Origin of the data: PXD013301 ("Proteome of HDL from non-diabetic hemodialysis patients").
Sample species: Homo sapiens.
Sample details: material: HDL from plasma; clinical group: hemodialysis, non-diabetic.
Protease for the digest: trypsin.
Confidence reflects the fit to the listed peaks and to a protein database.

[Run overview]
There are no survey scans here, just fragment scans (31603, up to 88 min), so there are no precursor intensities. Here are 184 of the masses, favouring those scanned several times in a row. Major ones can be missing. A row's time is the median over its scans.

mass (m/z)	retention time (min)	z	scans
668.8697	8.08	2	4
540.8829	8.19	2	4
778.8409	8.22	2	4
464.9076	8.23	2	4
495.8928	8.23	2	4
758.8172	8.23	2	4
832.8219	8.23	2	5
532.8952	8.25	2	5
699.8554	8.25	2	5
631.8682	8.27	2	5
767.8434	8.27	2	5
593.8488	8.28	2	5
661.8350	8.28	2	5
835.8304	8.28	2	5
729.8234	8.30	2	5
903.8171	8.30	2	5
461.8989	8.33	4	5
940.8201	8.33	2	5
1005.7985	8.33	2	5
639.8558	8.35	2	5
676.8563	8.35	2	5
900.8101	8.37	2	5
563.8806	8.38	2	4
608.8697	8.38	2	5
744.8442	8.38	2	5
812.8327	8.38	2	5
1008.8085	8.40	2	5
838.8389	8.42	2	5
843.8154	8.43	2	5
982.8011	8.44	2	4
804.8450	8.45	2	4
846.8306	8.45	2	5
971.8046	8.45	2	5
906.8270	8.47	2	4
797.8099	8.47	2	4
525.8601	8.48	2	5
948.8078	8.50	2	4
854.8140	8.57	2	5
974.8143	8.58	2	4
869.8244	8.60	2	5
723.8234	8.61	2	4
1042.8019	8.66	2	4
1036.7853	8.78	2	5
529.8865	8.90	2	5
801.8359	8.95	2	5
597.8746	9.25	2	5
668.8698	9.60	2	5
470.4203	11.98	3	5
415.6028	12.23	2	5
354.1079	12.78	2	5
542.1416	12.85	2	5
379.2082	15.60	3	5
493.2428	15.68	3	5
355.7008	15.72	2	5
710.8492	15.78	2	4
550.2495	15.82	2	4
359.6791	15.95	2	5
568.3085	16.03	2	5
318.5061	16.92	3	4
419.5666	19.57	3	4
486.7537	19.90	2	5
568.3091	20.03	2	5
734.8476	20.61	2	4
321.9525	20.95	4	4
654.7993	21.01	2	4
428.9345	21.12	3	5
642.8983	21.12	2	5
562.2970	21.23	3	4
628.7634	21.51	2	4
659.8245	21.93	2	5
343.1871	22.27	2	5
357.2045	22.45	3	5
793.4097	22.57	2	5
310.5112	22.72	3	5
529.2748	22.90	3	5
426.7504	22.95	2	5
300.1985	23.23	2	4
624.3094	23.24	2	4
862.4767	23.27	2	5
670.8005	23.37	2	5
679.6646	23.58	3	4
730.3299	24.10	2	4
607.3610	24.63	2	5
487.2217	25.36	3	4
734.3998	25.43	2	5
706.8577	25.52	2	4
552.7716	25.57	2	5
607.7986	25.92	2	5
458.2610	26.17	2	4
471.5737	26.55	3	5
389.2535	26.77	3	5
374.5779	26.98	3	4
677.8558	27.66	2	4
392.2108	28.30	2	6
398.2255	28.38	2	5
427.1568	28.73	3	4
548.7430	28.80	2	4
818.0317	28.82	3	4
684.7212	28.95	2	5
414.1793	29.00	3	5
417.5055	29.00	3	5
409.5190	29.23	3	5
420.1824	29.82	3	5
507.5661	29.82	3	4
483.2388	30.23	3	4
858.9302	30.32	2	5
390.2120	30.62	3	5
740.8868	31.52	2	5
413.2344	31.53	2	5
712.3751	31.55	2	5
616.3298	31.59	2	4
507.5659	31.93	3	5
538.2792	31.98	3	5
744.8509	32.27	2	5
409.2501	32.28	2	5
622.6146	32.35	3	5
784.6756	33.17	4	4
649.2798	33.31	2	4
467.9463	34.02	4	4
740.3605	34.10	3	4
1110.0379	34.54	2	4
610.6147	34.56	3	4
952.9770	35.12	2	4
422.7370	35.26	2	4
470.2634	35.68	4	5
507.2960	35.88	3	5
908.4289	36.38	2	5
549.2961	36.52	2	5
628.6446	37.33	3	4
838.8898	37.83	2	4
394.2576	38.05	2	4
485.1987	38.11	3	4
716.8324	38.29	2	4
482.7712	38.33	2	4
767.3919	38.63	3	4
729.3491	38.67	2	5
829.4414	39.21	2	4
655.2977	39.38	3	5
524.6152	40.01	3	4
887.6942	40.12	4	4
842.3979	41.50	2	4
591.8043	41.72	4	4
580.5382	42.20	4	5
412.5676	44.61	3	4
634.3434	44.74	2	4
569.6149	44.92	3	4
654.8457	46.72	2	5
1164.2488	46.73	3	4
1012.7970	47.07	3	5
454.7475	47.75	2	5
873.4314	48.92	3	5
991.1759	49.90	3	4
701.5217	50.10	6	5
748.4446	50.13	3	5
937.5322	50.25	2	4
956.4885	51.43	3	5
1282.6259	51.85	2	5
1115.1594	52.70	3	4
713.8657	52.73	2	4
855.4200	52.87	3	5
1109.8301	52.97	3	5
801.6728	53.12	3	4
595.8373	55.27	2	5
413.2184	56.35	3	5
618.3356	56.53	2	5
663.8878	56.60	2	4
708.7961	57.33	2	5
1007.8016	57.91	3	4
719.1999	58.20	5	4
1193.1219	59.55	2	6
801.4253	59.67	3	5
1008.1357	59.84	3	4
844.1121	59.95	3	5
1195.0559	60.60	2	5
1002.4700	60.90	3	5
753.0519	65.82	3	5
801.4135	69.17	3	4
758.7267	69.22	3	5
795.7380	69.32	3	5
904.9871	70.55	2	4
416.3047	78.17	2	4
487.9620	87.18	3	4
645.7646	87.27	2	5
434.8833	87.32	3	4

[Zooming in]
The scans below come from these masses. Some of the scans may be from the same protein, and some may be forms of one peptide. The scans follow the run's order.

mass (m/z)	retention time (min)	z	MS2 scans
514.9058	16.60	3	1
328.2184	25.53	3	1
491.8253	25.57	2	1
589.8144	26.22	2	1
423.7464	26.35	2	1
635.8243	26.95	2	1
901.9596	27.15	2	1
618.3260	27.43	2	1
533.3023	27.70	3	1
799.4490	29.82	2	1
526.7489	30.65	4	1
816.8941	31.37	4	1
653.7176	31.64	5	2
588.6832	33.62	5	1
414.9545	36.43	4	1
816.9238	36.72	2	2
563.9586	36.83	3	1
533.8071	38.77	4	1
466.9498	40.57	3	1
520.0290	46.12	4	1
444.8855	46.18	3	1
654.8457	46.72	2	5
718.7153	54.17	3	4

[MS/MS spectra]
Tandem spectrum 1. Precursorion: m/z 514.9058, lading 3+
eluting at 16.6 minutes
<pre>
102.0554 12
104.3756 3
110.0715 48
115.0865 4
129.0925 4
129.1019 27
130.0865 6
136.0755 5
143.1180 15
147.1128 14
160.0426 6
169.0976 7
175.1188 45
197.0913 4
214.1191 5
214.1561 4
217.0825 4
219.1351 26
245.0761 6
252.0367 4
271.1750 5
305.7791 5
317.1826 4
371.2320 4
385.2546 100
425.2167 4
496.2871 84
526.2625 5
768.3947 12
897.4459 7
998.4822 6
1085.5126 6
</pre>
Peak labels: {"y1 +R": 175.1188, "y3 +SY": 425.2167, "y4 +T": 526.2625, "y6 +GK(cam)": 768.3947, "y7 +E": 897.4459, "y8 +T": 998.4822, "y9 +S": 1085.5126, "b2 +VN": 214.1191, "b2-NH3": 197.0913, "imm. E": 102.0554, "imm. Y": 136.0755}
Peptide call: VNDESTEGK(cam)TSYR
Reliability: fair
Could also be: nothing close
From: Apolipoprotein B-100 (APOB, P04114), if the peptide is right

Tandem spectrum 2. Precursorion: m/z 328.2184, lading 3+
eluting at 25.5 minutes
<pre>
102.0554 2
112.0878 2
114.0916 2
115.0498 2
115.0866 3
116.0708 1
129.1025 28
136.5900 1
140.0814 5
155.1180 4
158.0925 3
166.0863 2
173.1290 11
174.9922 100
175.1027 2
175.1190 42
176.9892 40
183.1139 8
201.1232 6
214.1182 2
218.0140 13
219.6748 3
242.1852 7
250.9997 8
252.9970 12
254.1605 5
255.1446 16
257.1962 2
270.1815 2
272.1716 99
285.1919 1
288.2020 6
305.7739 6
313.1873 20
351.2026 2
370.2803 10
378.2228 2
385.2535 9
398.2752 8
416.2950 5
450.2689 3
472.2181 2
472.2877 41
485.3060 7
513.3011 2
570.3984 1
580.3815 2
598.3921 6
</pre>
Peak labels: {"y1 +R": 175.1190, "y2 +P": 272.1716, "y2 2+": 136.5900, "y3 +I": 385.2535, "y4 +S": 472.2877, "b2 +IK": 242.1852, "b4 +GV": 398.2752, "b6 +IS": 598.3921, "y1-NH3": 158.0925, "y2-H2O": 254.1605, "y2-NH3": 255.1446, "b6-H2O": 580.3815, "a4": 370.2803, "a6": 570.3984, "IS-CO internal": 173.1290, "IS-H2O internal": 183.1139, "IS internal": 201.1232, "GVI internal": 270.1815, "KGV internal": 285.1919, "imm. R-NH3": 112.0878}
Peptide call: IKGVISIPR
Reliability: firm
Could also be: nothing close
From: Apolipoprotein B-100 (APOB, P04114)

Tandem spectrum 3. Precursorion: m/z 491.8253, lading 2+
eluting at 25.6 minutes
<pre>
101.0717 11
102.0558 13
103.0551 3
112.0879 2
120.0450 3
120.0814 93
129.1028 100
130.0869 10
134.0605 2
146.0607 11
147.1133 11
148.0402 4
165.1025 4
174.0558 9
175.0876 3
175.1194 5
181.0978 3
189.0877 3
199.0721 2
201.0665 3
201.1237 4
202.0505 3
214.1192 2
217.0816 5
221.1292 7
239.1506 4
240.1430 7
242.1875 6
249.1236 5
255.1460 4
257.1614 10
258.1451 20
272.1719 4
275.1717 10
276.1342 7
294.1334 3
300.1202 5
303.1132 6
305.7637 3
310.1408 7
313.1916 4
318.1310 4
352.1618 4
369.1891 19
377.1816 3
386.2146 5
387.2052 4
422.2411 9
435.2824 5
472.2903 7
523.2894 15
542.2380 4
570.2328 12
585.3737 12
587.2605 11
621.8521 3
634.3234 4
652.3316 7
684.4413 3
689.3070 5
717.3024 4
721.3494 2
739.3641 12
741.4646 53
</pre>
Same neutral mass as scan 2, in a different charge state and at about the same time. The peaks in common include that scan's b2, y1, y2 and y4.
Peak labels: {"y1 +R": 175.1194, "y2 +P": 272.1719, "y4 +SI": 472.2903, "y5 +I": 585.3737, "y6 +V": 684.4413, "y7 +G": 741.4646, "y8 2+ +K": 435.2824, "b2 +IK": 242.1875, "y2-NH3": 255.1460, "imm. R-NH3": 112.0879}
Peptide call: IKGVISIPR
Reliability: firm
Could also be: nothing close
From: Apolipoprotein B-100 (APOB, P04114)

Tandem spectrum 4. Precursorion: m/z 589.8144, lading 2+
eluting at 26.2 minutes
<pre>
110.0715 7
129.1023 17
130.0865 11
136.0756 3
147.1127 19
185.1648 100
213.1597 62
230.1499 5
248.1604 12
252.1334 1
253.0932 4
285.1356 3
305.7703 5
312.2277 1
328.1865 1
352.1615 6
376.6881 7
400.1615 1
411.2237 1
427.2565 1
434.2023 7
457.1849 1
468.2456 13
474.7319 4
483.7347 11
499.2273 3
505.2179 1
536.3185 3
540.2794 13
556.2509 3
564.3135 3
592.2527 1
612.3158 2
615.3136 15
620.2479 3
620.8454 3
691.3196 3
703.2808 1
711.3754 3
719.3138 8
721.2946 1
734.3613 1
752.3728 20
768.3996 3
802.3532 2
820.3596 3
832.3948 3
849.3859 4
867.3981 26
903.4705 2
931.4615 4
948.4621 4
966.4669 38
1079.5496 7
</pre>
Peak labels: {"y1 +K": 147.1127, "y2 +T": 248.1604, "y3 +Y": 411.2237, "y4 +G": 468.2456, "y5 +F": 615.3136, "y6 +H": 752.3728, "y6 2+": 376.6881, "y7 +D": 867.3981, "y7 2+": 434.2023, "y8 +V": 966.4669, "y8 2+": 483.7347, "y9 +L": 1079.5496, "y9 2+": 540.2794, "b2 +VL": 213.1597, "b3 +V": 312.2277, "b4 +D": 427.2565, "b5 +H": 564.3135, "b6 +F": 711.3754, "b7 +G": 768.3996, "b8 +Y": 931.4615, "y1-H2O": 129.1023, "y1-NH3": 130.0865, "y2-H2O": 230.1499, "y6-H2O": 734.3613, "y7-H2O": 849.3859, "y8-H2O": 948.4621, "y8-H2O 2+": 474.7319, "a2": 185.1648, "a5": 536.3185, "a8": 903.4705, "DH internal": 253.0932, "HF internal": 285.1356, "LVD internal": 328.1865, "VDH internal": 352.1615, "DHF internal": 400.1615, "DHFG internal": 457.1849, "VDHF internal": 499.2273, "HFGY internal": 505.2179, "imm. H": 110.0715, "imm. Y": 136.0756}
Peptide call: VLVDHFGYTK
Reliability: firm
Could also be: nothing close
From: Apolipoprotein B-100 (APOB, P04114)

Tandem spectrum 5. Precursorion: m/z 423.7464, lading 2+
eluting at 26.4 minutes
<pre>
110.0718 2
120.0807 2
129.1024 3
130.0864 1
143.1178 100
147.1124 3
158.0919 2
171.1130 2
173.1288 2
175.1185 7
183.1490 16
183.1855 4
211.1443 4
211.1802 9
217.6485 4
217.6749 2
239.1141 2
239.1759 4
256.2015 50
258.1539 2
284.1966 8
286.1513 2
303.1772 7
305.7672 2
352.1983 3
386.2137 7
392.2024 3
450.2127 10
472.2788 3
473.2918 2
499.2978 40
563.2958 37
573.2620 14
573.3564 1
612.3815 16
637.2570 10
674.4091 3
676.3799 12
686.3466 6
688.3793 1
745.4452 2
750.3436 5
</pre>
Peak labels: {"y1 +R": 175.1185, "y3 +GA": 303.1772, "y4 +M(ox)": 450.2127, "y5 +L": 563.2958, "y6 +L": 676.3799, "b1 +(cam)-L": 171.1130, "b2 +L": 284.1966, "y1-NH3": 158.0919, "y3-NH3": 286.1513, "y4-CH4SO": 386.2137, "y5-CH4SO": 499.2978, "y6-CH4SO": 612.3815, "a1": 143.1178, "a2": 256.2015}
Peptide call: (cam)-LLLM(ox)GAR
Reliability: good
Could also be: nothing close
From: Apolipoprotein B-100 (APOB, P04114)

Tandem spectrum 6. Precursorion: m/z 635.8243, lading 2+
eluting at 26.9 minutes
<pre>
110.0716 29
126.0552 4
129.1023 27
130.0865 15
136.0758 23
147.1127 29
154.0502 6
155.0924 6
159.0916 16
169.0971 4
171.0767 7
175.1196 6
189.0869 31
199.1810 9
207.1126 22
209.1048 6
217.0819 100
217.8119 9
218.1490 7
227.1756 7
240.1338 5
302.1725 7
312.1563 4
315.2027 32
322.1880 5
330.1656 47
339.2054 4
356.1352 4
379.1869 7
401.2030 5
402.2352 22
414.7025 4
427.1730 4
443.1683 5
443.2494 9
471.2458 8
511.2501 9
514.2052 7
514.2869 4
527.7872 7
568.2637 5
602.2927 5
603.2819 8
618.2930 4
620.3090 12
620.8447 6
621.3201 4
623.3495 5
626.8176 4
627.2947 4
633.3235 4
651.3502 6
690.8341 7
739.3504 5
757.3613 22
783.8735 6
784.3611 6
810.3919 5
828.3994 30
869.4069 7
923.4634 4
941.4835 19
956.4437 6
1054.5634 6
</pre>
Peak labels: {"y1 +K": 147.1127, "y2 +A": 218.1490, "y3 +P": 315.2027, "y4 +S": 402.2352, "y5 +W(diox)": 620.3090, "y6 +H": 757.3613, "y6 2+": 379.1869, "y7 +A": 828.3994, "y7 2+": 414.7025, "y8 +L": 941.4835, "y8 2+": 471.2458, "y9 +I": 1054.5634, "y9 2+": 527.7872, "b2 +SE": 217.0819, "b3 +I": 330.1656, "b4 +L": 443.2494, "b5 +A": 514.2869, "b6 +H": 651.3502, "b7 +W(diox)": 869.4069, "b8 +S": 956.4437, "y1-H2O": 129.1023, "y1-NH3": 130.0865, "y5-H2O": 602.2927, "y5-NH3": 603.2819, "y6-H2O": 739.3504, "y7-H2O": 810.3919, "b3-H2O": 312.1563, "a2": 189.0869, "a3": 302.1725, "a6": 623.3495, "parent-H2O 2+": 626.8176, "PA internal": 169.0971, "IL-CO internal": 199.1810, "AH internal": 209.1048, "IL internal": 227.1756, "LAH internal": 322.1880, "HW(diox) internal": 356.1352, "AHW(diox) internal": 427.1730, "HW(diox)S internal": 443.1683, "AHW(diox)S internal": 514.2052, "imm. H": 110.0716, "imm. W": 159.0916}
Peptide call: SEILAHW(diox)SPAK
Reliability: good
Could also be: nothing close
From: Apolipoprotein B-100 (APOB, P04114)

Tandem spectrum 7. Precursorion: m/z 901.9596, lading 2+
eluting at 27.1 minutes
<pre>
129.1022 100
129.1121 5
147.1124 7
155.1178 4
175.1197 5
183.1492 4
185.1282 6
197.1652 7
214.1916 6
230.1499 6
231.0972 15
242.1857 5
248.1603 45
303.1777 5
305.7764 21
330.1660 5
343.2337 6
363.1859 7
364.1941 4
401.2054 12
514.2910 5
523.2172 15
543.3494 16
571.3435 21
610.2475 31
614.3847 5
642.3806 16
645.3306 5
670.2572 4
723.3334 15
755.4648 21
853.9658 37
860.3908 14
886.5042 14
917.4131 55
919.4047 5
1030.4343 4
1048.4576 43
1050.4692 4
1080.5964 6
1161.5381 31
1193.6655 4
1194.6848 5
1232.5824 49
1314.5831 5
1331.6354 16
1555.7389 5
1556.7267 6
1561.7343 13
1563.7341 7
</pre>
Peak labels: {"y1 +K": 147.1124, "y2 +T": 248.1603, "y3 +D": 363.1859, "y4 +C(cam)": 523.2172, "y5 +S": 610.2475, "y6 +L": 723.3334, "y7 +H": 860.3908, "y8 +G": 917.4131, "y9 +M": 1048.4576, "y10 +L": 1161.5381, "y11 +A": 1232.5824, "y12 +V": 1331.6354, "y14 +TE": 1561.7343, "b2 +KI": 242.1857, "b3 +T": 343.2337, "b5 +EV": 571.3435, "b6 +A": 642.3806, "b7 +L": 755.4648, "b8 +M": 886.5042, "b11 +GHL": 1193.6655, "y1-H2O": 129.1022, "y2-H2O": 230.1499, "y9-H2O": 1030.4343, "a2": 214.1916, "a5": 543.3494, "a6": 614.3847, "AL internal": 185.1282, "TE internal": 231.0972, "TEV internal": 330.1660, "TEVA internal": 401.2054}
Peptide call: KITEVALMGHLSC(cam)DTK
Reliability: firm
Could also be: nothing close
From: Apolipoprotein B-100 (APOB, P04114)

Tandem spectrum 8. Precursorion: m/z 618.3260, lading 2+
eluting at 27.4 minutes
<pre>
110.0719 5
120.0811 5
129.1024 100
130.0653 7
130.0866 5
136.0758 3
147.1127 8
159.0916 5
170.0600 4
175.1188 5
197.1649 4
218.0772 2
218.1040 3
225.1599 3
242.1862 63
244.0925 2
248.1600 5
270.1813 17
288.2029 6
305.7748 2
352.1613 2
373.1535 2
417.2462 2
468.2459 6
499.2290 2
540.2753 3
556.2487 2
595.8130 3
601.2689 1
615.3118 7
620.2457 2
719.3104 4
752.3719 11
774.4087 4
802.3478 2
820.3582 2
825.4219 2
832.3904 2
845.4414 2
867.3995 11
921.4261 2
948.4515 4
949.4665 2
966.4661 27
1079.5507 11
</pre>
Against scan 4, this peptide measures about 57.02 Da heavier. Shared peaks include scan 4's y2, y4, y5, y6, y7, y8, y9 and y9 2+. Moved by the same mass: that scan's b2 to 270.1813, b7 to 825.4219.
Peak labels: {"y1 +K": 147.1127, "y2 +T": 248.1600, "y4 +GY": 468.2459, "y5 +F": 615.3118, "y6 +H": 752.3719, "y7 +D": 867.3995, "y8 +V": 966.4661, "y9 +L": 1079.5507, "y9 2+": 540.2753, "b2 +(cam)-VL": 270.1813, "b7": 825.4219, "y1-NH3": 130.0866, "y8-H2O": 948.4515, "a1": 129.1024, "a2": 242.1862, "VDH internal": 352.1613, "VDHF internal": 499.2290, "imm. H": 110.0719, "imm. F": 120.0811, "imm. Y": 136.0758}
Peptide call: (cam)-VLVDHFGYTK
Reliability: good
Could also be: nothing close
From: Apolipoprotein B-100 (APOB, P04114)

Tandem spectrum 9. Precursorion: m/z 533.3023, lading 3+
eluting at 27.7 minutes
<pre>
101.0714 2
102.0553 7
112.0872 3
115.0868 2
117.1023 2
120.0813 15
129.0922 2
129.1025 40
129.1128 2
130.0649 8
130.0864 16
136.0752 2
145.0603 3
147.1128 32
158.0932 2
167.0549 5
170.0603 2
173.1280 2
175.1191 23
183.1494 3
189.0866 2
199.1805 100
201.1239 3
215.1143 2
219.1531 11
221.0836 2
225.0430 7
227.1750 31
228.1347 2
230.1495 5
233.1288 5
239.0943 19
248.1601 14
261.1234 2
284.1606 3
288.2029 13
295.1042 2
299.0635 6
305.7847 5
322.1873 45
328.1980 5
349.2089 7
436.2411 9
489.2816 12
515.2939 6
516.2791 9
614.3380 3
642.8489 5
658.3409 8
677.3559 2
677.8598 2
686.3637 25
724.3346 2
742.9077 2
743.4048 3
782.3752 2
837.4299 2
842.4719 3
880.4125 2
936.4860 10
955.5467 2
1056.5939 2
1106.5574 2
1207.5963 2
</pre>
Peak labels: {"y1 +K": 147.1128, "y2 +T": 248.1601, "y3 +T": 349.2089, "y4 +S": 436.2411, "y7 +H(cam)LV": 842.4719, "y11 2+": 614.3380, "y12 2+ +G": 642.8489, "y13 2+ +S": 686.3637, "y14 2+ +L": 742.9077, "b2 +LL": 227.1750, "y1-H2O": 129.1025, "y1-NH3": 130.0864, "y2-H2O": 230.1495, "y13-H2O 2+": 677.3559, "a2": 199.1805, "SG internal": 145.0603, "LS-CO internal": 173.1280, "ST internal": 189.0866, "LS internal": 201.1239, "y13-H2O 2+ iso1": 677.8598, "y14 2+ iso1": 743.4048}
Peptide call: LLSGGNTLH(cam)LVSTTK
Reliability: fair
Could also be: nothing close
From: Apolipoprotein B-100 (APOB, P04114), if the peptide is right

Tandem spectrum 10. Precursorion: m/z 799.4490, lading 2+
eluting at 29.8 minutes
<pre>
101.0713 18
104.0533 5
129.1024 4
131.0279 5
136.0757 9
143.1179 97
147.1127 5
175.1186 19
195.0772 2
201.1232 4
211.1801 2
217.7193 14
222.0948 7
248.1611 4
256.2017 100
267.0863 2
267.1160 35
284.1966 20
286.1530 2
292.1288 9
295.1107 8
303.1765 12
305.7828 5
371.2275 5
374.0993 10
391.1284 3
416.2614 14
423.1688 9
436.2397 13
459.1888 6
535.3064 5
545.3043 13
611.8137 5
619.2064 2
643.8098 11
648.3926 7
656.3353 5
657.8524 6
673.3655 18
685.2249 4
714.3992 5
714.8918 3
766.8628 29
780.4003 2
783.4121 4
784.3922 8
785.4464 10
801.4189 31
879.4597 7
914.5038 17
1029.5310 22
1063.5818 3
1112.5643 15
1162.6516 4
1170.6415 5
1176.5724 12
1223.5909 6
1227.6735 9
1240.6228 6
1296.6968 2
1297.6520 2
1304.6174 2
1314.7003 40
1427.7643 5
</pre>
Peak labels: {"y1 +K": 147.1127, "y2 +T": 248.1611, "y4 +ST": 436.2397, "y5 +V": 535.3064, "y6 +L": 648.3926, "y7 +H": 785.4464, "y11": 1170.6415, "y12 +G": 1227.6735, "y13 +S": 1314.7003, "y13 2+": 657.8524, "y14 +L": 1427.7643, "y14 2+": 714.3992, "b2 +(cam)-LL": 284.1966, "b3 +S": 371.2275, "b10": 1063.5818, "b11 +V": 1162.6516, "y1-H2O": 129.1024, "y13-H2O": 1296.6968, "y13-NH3": 1297.6520, "a1": 143.1179, "a2": 256.2017, "LS internal": 201.1232}
Peptide call: (cam)-LLSGGNTLHLVSTTK
Reliability: fair
Could also be: nothing close
From: Apolipoprotein B-100 (APOB, P04114), if the peptide is right

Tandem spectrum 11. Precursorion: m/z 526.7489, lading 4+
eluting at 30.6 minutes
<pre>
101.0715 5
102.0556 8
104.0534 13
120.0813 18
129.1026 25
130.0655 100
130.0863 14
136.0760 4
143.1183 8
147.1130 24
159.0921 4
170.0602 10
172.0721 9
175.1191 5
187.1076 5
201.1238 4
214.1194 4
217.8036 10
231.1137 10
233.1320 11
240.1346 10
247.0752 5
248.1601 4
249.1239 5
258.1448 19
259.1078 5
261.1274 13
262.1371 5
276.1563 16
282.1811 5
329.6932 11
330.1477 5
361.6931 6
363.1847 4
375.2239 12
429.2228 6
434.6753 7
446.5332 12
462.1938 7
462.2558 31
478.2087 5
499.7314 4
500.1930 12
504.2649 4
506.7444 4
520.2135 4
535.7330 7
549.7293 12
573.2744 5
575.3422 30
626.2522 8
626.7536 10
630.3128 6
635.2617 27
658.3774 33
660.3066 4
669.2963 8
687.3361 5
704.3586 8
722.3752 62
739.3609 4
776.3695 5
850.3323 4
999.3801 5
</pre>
Peak labels: {"y1 +K": 147.1130, "y2 +E": 276.1563, "y3 +V": 375.2239, "y4 +S": 462.2558, "y5 +L": 575.3422, "y6 +M(ox)": 722.3752, "y6 2+": 361.6931, "b7 2+": 434.6753, "b8 +M": 999.3801, "b8 2+": 500.1930, "b9 2+ +V": 549.7293, "b11 2+ +NG": 635.2617, "y1-H2O": 129.1026, "y1-NH3": 130.0863, "y2-H2O": 258.1448, "y6-CH4SO": 658.3774, "y6-H2O": 704.3586, "y6-CH4SO 2+": 329.6932, "b4-H2O": 478.2087, "b7-H2O": 850.3323, "b11-H2O 2+": 626.2522, "b11-NH3 2+": 626.7536, "NG internal": 172.0721, "SV internal": 187.1076, "LS internal": 201.1238, "VN internal": 214.1194, "IM(ox)-CO internal": 233.1320, "DM internal": 247.0752, "IM(ox) internal": 261.1274, "imm. Q": 101.0715, "imm. E": 102.0556, "imm. M": 104.0534}
Peptide call: DDKHEQDMVNGIM(ox)LSVEK
Reliability: firm
Could also be: nothing close
From: Apolipoprotein B-100 (APOB, P04114)

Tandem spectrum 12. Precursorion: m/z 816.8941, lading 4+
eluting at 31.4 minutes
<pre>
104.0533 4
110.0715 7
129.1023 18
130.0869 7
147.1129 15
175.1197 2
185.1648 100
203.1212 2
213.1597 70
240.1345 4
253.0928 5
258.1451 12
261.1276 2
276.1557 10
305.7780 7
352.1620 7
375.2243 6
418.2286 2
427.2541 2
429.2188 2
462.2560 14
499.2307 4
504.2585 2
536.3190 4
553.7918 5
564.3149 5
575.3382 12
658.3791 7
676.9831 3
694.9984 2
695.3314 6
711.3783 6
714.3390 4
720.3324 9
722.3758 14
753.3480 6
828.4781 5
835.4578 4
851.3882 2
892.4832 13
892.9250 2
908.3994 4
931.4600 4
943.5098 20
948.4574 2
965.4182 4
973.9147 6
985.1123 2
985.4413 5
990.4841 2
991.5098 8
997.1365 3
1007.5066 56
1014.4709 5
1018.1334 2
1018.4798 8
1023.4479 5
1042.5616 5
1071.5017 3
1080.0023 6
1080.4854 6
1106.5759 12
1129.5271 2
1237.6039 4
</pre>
Compared with scan 11, the neutral mass is about 1160.58 Da heavier. Shared peaks include scan 11's y1, y2, y3, y4, y5 and y6.
Peak labels: {"y1 +K": 147.1129, "y2 +E": 276.1557, "y3 +V": 375.2243, "y4 +S": 462.2560, "y5 +L": 575.3382, "y6 +M(ox)": 722.3758, "y7 +I": 835.4578, "y7 2+": 418.2286, "y8 +G": 892.4832, "y9 +N(deam)": 1007.5066, "y9 2+": 504.2585, "y10 +V": 1106.5759, "y10 2+": 553.7918, "y11 +M": 1237.6039, "y25 3+": 985.1123, "y26 3+ +V": 1018.1334, "b2 +VL": 213.1597, "b4 +VD": 427.2541, "b5 +H": 564.3149, "b6 +F": 711.3783, "b8 +GY": 931.4600, "b15 2+": 892.9250, "b17 2+ +QD": 1014.4709, "b18 2+ +M": 1080.0023, "b18 3+": 720.3324, "b19 2+ +V": 1129.5271, "b19 3+": 753.3480, "b26 3+": 997.1365, "y1-H2O": 129.1023, "y1-NH3": 130.0869, "y2-H2O": 258.1451, "y6-CH4SO": 658.3791, "y8-CH4SO": 828.4781, "y9-CH4SO": 943.5098, "y9-NH3": 990.4841, "b16-NH3 2+": 948.4574, "a2": 185.1648, "a5": 536.3190, "DH internal": 253.0928, "IM(ox) internal": 261.1276, "VDH internal": 352.1620, "VDHF internal": 499.2307, "imm. M": 104.0533, "imm. H": 110.0715, "y25 3+ iso1": 985.4413}
Peptide call: VLVDHFGYTKDDKHEQDMVN(deam)GIM(ox)LSVEK
Reliability: firm
Could also be: nothing close
From: Apolipoprotein B-100 (APOB, P04114)

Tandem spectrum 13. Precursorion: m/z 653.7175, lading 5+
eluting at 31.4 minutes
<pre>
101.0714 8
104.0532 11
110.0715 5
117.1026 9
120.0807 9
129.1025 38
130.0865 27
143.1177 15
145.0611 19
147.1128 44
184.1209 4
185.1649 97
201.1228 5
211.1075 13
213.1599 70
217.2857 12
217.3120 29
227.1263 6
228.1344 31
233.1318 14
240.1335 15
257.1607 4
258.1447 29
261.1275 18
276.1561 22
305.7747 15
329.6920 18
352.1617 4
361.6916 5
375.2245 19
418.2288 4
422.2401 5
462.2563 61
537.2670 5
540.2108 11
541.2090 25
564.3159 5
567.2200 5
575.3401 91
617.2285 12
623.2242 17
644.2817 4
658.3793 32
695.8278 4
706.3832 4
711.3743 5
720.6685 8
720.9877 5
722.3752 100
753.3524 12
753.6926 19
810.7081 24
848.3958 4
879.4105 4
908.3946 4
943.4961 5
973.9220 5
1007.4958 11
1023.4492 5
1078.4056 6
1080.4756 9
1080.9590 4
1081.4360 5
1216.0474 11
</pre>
The same neutral mass as scan 12, in a different charge state and at about the same time. Recurring here: scan 12's y1, y2, y3, y4, y5, y6, y7 2+ and y9.
Peak labels: {"y1 +K": 147.1128, "y2 +E": 276.1561, "y3 +V": 375.2245, "y4 +S": 462.2563, "y5 +L": 575.3401, "y6 +M(ox)": 722.3752, "y6 2+": 361.6916, "y7 2+ +I": 418.2288, "y9 +N(deam)G": 1007.4958, "b2 +VL": 213.1599, "b5 +VDH": 564.3159, "b6 +F": 711.3743, "b12 2+": 695.8278, "b19 3+": 753.3524, "b21 3+ +N(deam)G": 810.7081, "b22 3+ +I": 848.3958, "y1-H2O": 129.1025, "y1-NH3": 130.0865, "y2-H2O": 258.1447, "y6-CH4SO": 658.3793, "y6-CH4SO 2+": 329.6920, "a2": 185.1649, "LS internal": 201.1228, "IM(ox)-CO internal": 233.1318, "IM(ox) internal": 261.1275, "VDH internal": 352.1617, "imm. Q": 101.0714, "imm. M": 104.0532, "imm. H": 110.0715, "imm. F": 120.0807, "b19 3+ iso1": 753.6926}
Peptide call: VLVDHFGYTKDDKHEQDMVN(deam)GIM(ox)LSVEK
Reliability: fair
Could also be: VLVDHFGYTKDDKHEQDM(ox)VN(deam)GIMLSVEK, speculative
From: Apolipoprotein B-100 (APOB, P04114), if the peptide is right

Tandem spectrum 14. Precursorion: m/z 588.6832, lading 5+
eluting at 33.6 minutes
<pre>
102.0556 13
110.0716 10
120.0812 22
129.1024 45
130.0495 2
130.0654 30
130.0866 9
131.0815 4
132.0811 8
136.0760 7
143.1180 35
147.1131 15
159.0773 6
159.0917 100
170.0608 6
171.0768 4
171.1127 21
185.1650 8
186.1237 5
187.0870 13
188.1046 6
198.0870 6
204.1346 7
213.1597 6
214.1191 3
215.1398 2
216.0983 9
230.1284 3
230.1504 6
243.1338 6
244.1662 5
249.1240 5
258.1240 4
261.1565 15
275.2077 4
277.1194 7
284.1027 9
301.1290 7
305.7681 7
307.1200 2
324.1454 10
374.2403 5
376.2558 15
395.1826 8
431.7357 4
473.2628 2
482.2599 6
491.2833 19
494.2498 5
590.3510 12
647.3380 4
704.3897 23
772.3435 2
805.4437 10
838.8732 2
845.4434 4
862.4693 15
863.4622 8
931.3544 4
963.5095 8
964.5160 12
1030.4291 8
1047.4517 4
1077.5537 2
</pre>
Peak labels: {"y1 +K": 147.1131, "y2 +K": 275.2077, "y3 +T": 376.2558, "y4 +D": 491.2833, "y5 +V": 590.3510, "y6 +N": 704.3897, "y7 +T": 805.4437, "y8 +G": 862.4693, "y8 2+": 431.7357, "y9 +T": 963.5095, "y9 2+": 482.2599, "y10 +N": 1077.5537, "b2 +VA": 171.1127, "b4 +WH": 494.2498, "b6 +YD": 772.3435, "b8 +EE": 1030.4291, "y1-H2O": 129.1024, "y1-NH3": 130.0866, "y8-NH3": 845.4434, "a2": 143.1180, "TG-CO internal": 131.0815, "TG internal": 159.0773, "NV-CO internal": 186.1237, "NT-CO internal": 188.1046, "NT-H2O internal": 198.0870, "NV internal": 214.1191, "IE-CO internal": 215.1398, "NT internal": 216.0983, "AW-CO internal": 230.1284, "TK internal": 230.1504, "IE internal": 243.1338, "EF-CO internal": 249.1240, "AW internal": 258.1240, "EF internal": 277.1194, "HY internal": 301.1290, "WH internal": 324.1454, "AWH internal": 395.1826, "imm. E": 102.0556, "imm. H": 110.0716, "imm. F": 120.0812, "imm. Y": 136.0760, "imm. W": 159.0917}
Peptide call: VAWHYDEEKIEFEWNTGTNVDTKK
Reliability: firm
Could also be: nothing close
From: Apolipoprotein B-100 (APOB, P04114)

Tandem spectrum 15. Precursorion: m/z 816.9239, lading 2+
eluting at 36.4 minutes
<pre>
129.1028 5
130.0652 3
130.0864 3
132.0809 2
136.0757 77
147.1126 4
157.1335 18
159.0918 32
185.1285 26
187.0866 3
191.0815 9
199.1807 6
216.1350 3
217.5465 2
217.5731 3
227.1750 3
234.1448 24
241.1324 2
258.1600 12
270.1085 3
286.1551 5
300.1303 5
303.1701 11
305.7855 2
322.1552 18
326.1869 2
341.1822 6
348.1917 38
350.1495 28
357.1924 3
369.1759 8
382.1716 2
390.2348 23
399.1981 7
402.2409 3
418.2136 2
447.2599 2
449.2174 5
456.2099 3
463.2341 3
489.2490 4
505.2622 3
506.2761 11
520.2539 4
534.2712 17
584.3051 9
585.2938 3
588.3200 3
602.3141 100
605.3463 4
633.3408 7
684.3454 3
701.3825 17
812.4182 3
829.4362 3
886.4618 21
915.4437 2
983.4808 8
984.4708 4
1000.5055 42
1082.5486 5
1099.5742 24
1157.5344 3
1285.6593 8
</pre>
Peak labels: {"y1 +K": 147.1126, "y2 +S": 234.1448, "y4 +GV": 390.2348, "y5 +D": 505.2622, "y6 +P": 602.3141, "y7 +V": 701.3825, "y8 +Q": 829.4362, "y9 +G": 886.4618, "y10 +N": 1000.5055, "y11 +V": 1099.5742, "y12 +W": 1285.6593, "b2 +AL": 185.1285, "b3 +Y": 348.1917, "b4 +W": 534.2712, "b5 +V": 633.3408, "y1-H2O": 129.1028, "y1-NH3": 130.0864, "y2-H2O": 216.1350, "y6-H2O": 584.3051, "y6-NH3": 585.2938, "y8-NH3": 812.4182, "y10-NH3": 983.4808, "y11-NH3": 1082.5486, "b8-NH3": 915.4437, "a2": 157.1335, "a4": 506.2761, "a5": 605.3463, "WV-CO internal": 258.1600, "PDG internal": 270.1085, "WV internal": 286.1551, "NGQ internal": 300.1303, "YW-CO internal": 322.1552, "YW internal": 350.1495, "VPDG internal": 369.1759, "VNGQ internal": 399.1981, "YWV internal": 449.2174, "PDGVS internal": 456.2099, "LYW internal": 463.2341, "imm. Y": 136.0757, "imm. W": 159.0918}
Peptide call: ALYWVNGQVPDGVSK
Reliability: firm
Could also be: nothing close
From: Apolipoprotein B-100 (APOB, P04114)

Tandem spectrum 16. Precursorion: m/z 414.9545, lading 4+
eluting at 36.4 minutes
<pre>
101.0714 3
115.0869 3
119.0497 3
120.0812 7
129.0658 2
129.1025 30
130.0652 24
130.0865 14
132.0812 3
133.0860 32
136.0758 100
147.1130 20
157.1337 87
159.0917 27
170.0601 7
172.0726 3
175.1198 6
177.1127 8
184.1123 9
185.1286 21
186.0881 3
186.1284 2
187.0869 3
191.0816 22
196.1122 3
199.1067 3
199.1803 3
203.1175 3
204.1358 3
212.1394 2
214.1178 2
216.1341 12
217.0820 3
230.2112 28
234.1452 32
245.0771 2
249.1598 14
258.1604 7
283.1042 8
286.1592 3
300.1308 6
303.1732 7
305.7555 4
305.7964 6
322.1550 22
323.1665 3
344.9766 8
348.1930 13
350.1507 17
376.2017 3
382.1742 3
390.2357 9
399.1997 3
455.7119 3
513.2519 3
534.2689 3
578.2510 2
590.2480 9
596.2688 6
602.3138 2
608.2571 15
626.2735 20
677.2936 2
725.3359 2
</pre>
Compared with scan 15, the neutral mass is about 23.96 Da heavier. Recurring here: that scan's b2, b3, b4, y1, y2 and y4. Moved by the same mass: that scan's y6 to 626.2735, y7 to 725.3359.
Peak labels: {"y1 +K": 147.1130, "y2 +S": 234.1452, "y4 +GV": 390.2357, "y6 +PD(al)": 626.2735, "y7 +V": 725.3359, "y9 2+ +GQ": 455.7119, "b2 +AL": 185.1286, "b3 +Y": 348.1930, "b4 +W": 534.2689, "y1-H2O": 129.1025, "y1-NH3": 130.0865, "y2-H2O": 216.1341, "y6-H2O": 608.2571, "a2": 157.1337, "NG internal": 172.0726, "GQ internal": 186.0881, "VN internal": 214.1178, "NGQ internal": 300.1308, "YW-CO internal": 322.1550, "YW internal": 350.1507, "VNGQ internal": 399.1997, "imm. Q": 101.0714, "imm. Y": 136.0758, "imm. W": 159.0917}
Peptide call: ALYWVNGQVPDGVSK + an aluminium ion in place of three protons (+23.958 Da) (site open)
Reliability: good
Could also be: nothing close
From: Apolipoprotein B-100 (APOB, P04114)

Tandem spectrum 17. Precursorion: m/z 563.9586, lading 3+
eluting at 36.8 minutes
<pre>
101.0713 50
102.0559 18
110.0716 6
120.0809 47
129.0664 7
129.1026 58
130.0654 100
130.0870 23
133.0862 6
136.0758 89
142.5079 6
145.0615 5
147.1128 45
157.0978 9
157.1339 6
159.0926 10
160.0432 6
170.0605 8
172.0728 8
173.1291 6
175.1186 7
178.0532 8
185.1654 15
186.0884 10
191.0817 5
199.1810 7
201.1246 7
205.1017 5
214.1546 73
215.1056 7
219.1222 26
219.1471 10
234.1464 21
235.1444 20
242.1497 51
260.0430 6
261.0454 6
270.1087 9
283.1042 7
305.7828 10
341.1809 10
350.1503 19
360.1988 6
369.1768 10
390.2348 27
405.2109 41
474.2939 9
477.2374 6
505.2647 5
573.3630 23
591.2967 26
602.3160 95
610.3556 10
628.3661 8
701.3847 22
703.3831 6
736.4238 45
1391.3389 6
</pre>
Compared with scan 15, this peptide measures about 57.02 Da heavier. The peaks in common include that scan's y1, y2, y4, y5, y6 and y7. Shifted by that mass: scan 15's b2 to 242.1497, b3 to 405.2109, b4 to 591.2967.
Peak labels: {"y1 +K": 147.1128, "y2 +S": 234.1464, "y4 +GV": 390.2348, "y5 +D": 505.2647, "y6 +P": 602.3160, "y7 +V": 701.3847, "b1 +(cam)-A": 129.0664, "b2 +L": 242.1497, "b3 +Y": 405.2109, "b4 +W": 591.2967, "y1-H2O": 129.1026, "y1-NH3": 130.0870, "a1": 101.0713, "a2": 214.1546, "GV internal": 157.0978, "NG internal": 172.0728, "GQ internal": 186.0884, "PDG internal": 270.1087, "YW internal": 350.1503, "VPDG internal": 369.1768, "imm. Y": 136.0758, "imm. W": 159.0926}
Peptide call: (cam)-ALYWVNGQVPDGVSK
Reliability: good
Could also be: nothing close
From: Apolipoprotein B-100 (APOB, P04114)

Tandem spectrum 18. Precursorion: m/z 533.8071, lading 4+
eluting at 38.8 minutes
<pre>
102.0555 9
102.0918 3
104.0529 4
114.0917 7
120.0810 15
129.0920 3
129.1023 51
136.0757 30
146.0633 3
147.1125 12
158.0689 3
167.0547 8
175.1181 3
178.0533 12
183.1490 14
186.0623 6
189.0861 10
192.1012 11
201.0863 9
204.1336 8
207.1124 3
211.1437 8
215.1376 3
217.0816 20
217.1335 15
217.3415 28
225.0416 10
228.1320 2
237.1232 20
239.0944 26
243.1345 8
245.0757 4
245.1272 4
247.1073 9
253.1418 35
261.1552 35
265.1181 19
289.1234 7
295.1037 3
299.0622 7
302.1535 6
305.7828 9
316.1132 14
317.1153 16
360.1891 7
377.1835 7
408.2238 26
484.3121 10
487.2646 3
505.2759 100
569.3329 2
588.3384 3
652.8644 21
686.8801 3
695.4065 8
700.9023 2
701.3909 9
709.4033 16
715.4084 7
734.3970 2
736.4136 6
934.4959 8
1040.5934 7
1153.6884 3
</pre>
Peak labels: {"y1 +K": 147.1125, "y2 +G": 204.1336, "y3 +G": 261.1552, "y4 +F": 408.2238, "y5 +P": 505.2759, "y5 2+": 253.1418, "y7 +PL": 715.4084, "b2 +YT": 265.1181, "b8": 934.4959, "b10 2+ +KI": 588.3384, "b11 2+ +E": 652.8644, "b12 2+ +I": 709.4033, "y1-H2O": 129.1023, "b2-H2O": 247.1073, "b3-H2O": 360.1891, "a2": 237.1232, "IP-CO internal": 183.1490, "IP internal": 211.1437, "TL internal": 215.1376, "PF-CO internal": 217.1335, "LN internal": 228.1320, "IE internal": 243.1345, "PF internal": 245.1272, "LKIE internal": 484.3121, "imm. E": 102.0555, "imm. F": 120.0810, "imm. Y": 136.0757}
Peptide call: YTLNKNSLKIEIPLPFGGK
Reliability: firm
Could also be: nothing close
From: Apolipoprotein B-100 (APOB, P04114)

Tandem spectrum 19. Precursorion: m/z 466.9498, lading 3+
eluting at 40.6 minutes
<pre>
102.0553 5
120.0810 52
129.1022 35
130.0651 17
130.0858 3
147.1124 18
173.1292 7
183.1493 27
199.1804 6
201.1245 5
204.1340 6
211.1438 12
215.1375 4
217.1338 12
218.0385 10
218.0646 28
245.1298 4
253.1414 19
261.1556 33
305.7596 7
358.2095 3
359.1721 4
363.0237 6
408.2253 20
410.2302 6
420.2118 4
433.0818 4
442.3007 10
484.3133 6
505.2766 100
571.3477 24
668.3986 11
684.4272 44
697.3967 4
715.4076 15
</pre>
Against scan 18, the neutral mass is about 733.37 Da lighter. Recurring here: that scan's y1, y2, y3, y4, y5, y5 2+ and y7. Shifted by that mass: that scan's b8 to 201.1245 (b2 here).
Peak labels: {"y1 +K": 147.1124, "y2 +G": 204.1340, "y3 +G": 261.1556, "y4 +F": 408.2253, "y5 +P": 505.2766, "y5 2+": 253.1414, "y7 +PL": 715.4076, "y7 2+": 358.2095, "b2 +SL": 201.1245, "b4 +KI": 442.3007, "b5 +E": 571.3477, "b6 +I": 684.4272, "y1-H2O": 129.1022, "y1-NH3": 130.0858, "a2": 173.1292, "IP-CO internal": 183.1493, "IP internal": 211.1438, "PF-CO internal": 217.1338, "PF internal": 245.1298, "PFGG internal": 359.1721, "LKIE internal": 484.3133, "imm. E": 102.0553, "imm. F": 120.0810}
Peptide call: SLKIEIPLPFGGK
Reliability: firm
Could also be: nothing close
From: Apolipoprotein B-100 (APOB, P04114)

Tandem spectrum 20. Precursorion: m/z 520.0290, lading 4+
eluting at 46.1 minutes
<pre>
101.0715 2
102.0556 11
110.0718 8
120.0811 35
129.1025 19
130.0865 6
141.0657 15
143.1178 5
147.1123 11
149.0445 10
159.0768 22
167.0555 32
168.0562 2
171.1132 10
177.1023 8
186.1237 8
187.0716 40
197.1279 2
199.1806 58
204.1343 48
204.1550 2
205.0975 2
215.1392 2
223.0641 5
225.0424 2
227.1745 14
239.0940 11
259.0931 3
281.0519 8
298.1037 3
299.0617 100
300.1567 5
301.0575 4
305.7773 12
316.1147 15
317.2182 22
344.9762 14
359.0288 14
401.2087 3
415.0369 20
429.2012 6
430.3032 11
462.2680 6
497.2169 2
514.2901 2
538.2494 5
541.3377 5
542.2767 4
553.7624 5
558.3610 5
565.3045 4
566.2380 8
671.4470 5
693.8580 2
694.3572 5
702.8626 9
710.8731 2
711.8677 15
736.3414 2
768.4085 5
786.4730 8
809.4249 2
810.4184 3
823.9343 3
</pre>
Peak labels: none
Peptide call: unidentified

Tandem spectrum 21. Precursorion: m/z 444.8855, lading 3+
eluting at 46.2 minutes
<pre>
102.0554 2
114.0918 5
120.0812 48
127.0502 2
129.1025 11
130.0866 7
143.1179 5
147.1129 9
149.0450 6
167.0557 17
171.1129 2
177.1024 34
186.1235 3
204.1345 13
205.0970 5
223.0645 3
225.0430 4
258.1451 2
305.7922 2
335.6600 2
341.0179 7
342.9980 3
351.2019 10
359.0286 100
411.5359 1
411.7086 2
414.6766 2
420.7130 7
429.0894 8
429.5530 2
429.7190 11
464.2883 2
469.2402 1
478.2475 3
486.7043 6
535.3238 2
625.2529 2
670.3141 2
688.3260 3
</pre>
Peak labels: {"y1 +K": 147.1129, "y2 +G": 204.1345, "y3 +F": 351.2019, "y4 +L": 464.2883, "y5 +A": 535.3238, "y6 +E(al)": 688.3260, "b2 +GF": 205.0970, "y1-H2O": 129.1025, "y1-NH3": 130.0866, "y2-H2O": 186.1235, "y6-H2O": 670.3141, "y6-H2O 2+": 335.6600, "a2": 177.1024, "imm. E": 102.0554, "imm. F": 120.0812}
Peptide call: GFEPTLEALFGK + an aluminium ion in place of three protons (+23.958 Da) (site open)
Reliability: good
Could also be: nothing close
From: Apolipoprotein B-100 (APOB, P04114)

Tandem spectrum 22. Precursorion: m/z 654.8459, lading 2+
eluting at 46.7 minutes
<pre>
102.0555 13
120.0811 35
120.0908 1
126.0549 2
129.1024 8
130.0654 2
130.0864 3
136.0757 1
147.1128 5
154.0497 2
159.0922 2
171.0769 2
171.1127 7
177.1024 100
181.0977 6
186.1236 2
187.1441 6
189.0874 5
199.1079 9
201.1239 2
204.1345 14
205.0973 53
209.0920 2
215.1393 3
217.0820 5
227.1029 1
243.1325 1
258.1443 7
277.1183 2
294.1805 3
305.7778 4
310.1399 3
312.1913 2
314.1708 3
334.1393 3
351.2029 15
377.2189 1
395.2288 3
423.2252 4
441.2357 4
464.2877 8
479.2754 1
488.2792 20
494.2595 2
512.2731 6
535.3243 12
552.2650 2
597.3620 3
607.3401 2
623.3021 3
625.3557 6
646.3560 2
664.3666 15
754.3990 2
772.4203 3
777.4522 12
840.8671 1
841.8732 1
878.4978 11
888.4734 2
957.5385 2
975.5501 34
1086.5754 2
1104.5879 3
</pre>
Compared with scan 21, the neutral mass is about 23.96 Da lighter. Shared peaks include that scan's b2, y1, y2, y3, y4 and y5. Moved by the same mass: scan 21's y6 to 664.3666.
Peak labels: {"y1 +K": 147.1128, "y2 +G": 204.1345, "y3 +F": 351.2029, "y4 +L": 464.2877, "y5 +A": 535.3243, "y6 +E": 664.3666, "y7 +L": 777.4522, "y8 +T": 878.4978, "y9 +P": 975.5501, "y9 2+": 488.2792, "y10 +E": 1104.5879, "b2 +GF": 205.0973, "b3 +E": 334.1393, "y1-H2O": 129.1024, "y1-NH3": 130.0864, "y2-H2O": 186.1236, "y6-H2O": 646.3560, "y9-H2O": 957.5385, "y9-H2O 2+": 479.2754, "y10-H2O": 1086.5754, "a2": 177.1024, "PT-CO internal": 171.1127, "PT-H2O internal": 181.0977, "TL-CO internal": 187.1441, "PT internal": 199.1079, "EP-H2O internal": 209.0920, "TL internal": 215.1393, "EP internal": 227.1029, "LE internal": 243.1325, "FE internal": 277.1183, "PTL-H2O internal": 294.1805, "PTL internal": 312.1913, "LEA internal": 314.1708, "EPTL internal": 441.2357, "PTLEA internal": 512.2731, "PTLEAL internal": 625.3557, "imm. E": 102.0555, "imm. F": 120.0811}
Peptide call: GFEPTLEALFGK
Reliability: firm
Could also be: nothing close
From: Apolipoprotein B-100 (APOB, P04114)

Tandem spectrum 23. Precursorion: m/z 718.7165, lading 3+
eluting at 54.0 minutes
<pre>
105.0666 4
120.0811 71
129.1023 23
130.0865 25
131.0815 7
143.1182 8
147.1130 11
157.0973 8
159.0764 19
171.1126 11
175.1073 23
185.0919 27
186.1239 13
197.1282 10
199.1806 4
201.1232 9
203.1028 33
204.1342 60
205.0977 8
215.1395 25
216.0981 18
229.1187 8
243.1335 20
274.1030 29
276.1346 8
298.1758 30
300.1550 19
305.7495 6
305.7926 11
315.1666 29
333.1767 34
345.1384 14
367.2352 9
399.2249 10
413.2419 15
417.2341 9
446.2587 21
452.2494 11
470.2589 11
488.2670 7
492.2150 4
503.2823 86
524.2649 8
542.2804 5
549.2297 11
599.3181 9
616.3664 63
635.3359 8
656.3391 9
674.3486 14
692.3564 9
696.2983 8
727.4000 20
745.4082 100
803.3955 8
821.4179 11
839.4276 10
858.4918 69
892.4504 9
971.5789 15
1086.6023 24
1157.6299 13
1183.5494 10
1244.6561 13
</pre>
Peak labels: {"y1 +K": 147.1130, "y2 +G": 204.1342, "y3 +E": 333.1767, "y4 +L": 446.2587, "y5 +G": 503.2823, "y6 +I": 616.3664, "y7 +E": 745.4082, "y8 +I": 858.4918, "y9 +L": 971.5789, "y10 +D": 1086.6023, "y11 +A": 1157.6299, "y12 +S": 1244.6561, "b2 +TT": 203.1028, "b4 +LT": 417.2341, "b5 +A": 488.2670, "b6 +F": 635.3359, "b7 +G": 692.3564, "b8 +F": 839.4276, "b12": 1183.5494, "y1-H2O": 129.1023, "y1-NH3": 130.0865, "y2-H2O": 186.1239, "y3-H2O": 315.1666, "y7-H2O": 727.4000, "b2-H2O": 185.0919, "b3-H2O": 298.1758, "b4-H2O": 399.2249, "b5-H2O": 470.2589, "b7-H2O": 674.3486, "b8-H2O": 821.4179, "b9-H2O": 892.4504, "a2": 175.1073, "AS-CO internal": 131.0815, "IG-CO internal": 143.1182, "AS internal": 159.0764, "IG internal": 171.1126, "TL-H2O internal": 197.1282, "DL-CO internal": 201.1232, "FG internal": 205.0977, "TL internal": 215.1395, "DL internal": 229.1187, "IE internal": 243.1335, "SAD internal": 274.1030, "AFG internal": 276.1346, "ADL internal": 300.1550, "ASAD internal": 345.1384, "ADLI internal": 413.2419, "imm. F": 120.0811}
Peptide call: TTLTAFGFASADLIEIGLEGK
Reliability: firm
Could also be: nothing close
From: Apolipoprotein B-100 (APOB, P04114)

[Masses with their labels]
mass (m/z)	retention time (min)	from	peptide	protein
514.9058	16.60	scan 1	VNDESTEGK(cam)TSYR (uncertain)	APOB, if the peptide is right
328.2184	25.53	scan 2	IKGVISIPR	APOB
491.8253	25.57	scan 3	IKGVISIPR	APOB
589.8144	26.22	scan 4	VLVDHFGYTK	APOB
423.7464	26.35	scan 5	(cam)-LLLM(ox)GAR	APOB
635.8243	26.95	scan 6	SEILAHW(diox)SPAK	APOB
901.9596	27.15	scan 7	KITEVALMGHLSC(cam)DTK	APOB
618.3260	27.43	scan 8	(cam)-VLVDHFGYTK	APOB
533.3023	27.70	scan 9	LLSGGNTLH(cam)LVSTTK (uncertain)	APOB, if the peptide is right
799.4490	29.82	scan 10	(cam)-LLSGGNTLHLVSTTK (uncertain)	APOB, if the peptide is right
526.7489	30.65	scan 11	DDKHEQDMVNGIM(ox)LSVEK	APOB
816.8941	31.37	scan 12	VLVDHFGYTKDDKHEQDMVN(deam)GIM(ox)LSVEK	APOB
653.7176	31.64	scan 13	VLVDHFGYTKDDKHEQDMVN(deam)GIM(ox)LSVEK (uncertain)	APOB, if the peptide is right
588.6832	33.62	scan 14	VAWHYDEEKIEFEWNTGTNVDTKK	APOB
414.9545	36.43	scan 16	ALYWVNGQVPDGVSK + an aluminium ion in place of three protons (+23.958 Da) (site open)	APOB
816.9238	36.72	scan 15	ALYWVNGQVPDGVSK	APOB
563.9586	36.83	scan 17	(cam)-ALYWVNGQVPDGVSK	APOB
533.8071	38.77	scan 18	YTLNKNSLKIEIPLPFGGK	APOB
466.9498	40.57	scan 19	SLKIEIPLPFGGK	APOB
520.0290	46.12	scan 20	no label	-
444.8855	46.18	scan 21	GFEPTLEALFGK with an aluminium ion in place of three protons (+23.958 Da) (unlocalised)	APOB
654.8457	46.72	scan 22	GFEPTLEALFGK	APOB
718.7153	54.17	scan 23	TTLTAFGFASADLIEIGLEGK	APOB

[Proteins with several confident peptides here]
- Scans 2, 3, 4, 5, 6, 7, 8, 11, 12, 14, 15, 16, 17, 18, 19, 21, 22 and 23: 13 peptides of Apolipoprotein B-100 (APOB, P04114). These scans cover residues 675-707, 718-760, 798-804, 1100-1115, 1120-1128, 1135-1145, 1165-1188 and 1287-1305 of its 4563 residues. Scans 1, 9, 10 and 13 may belong here too.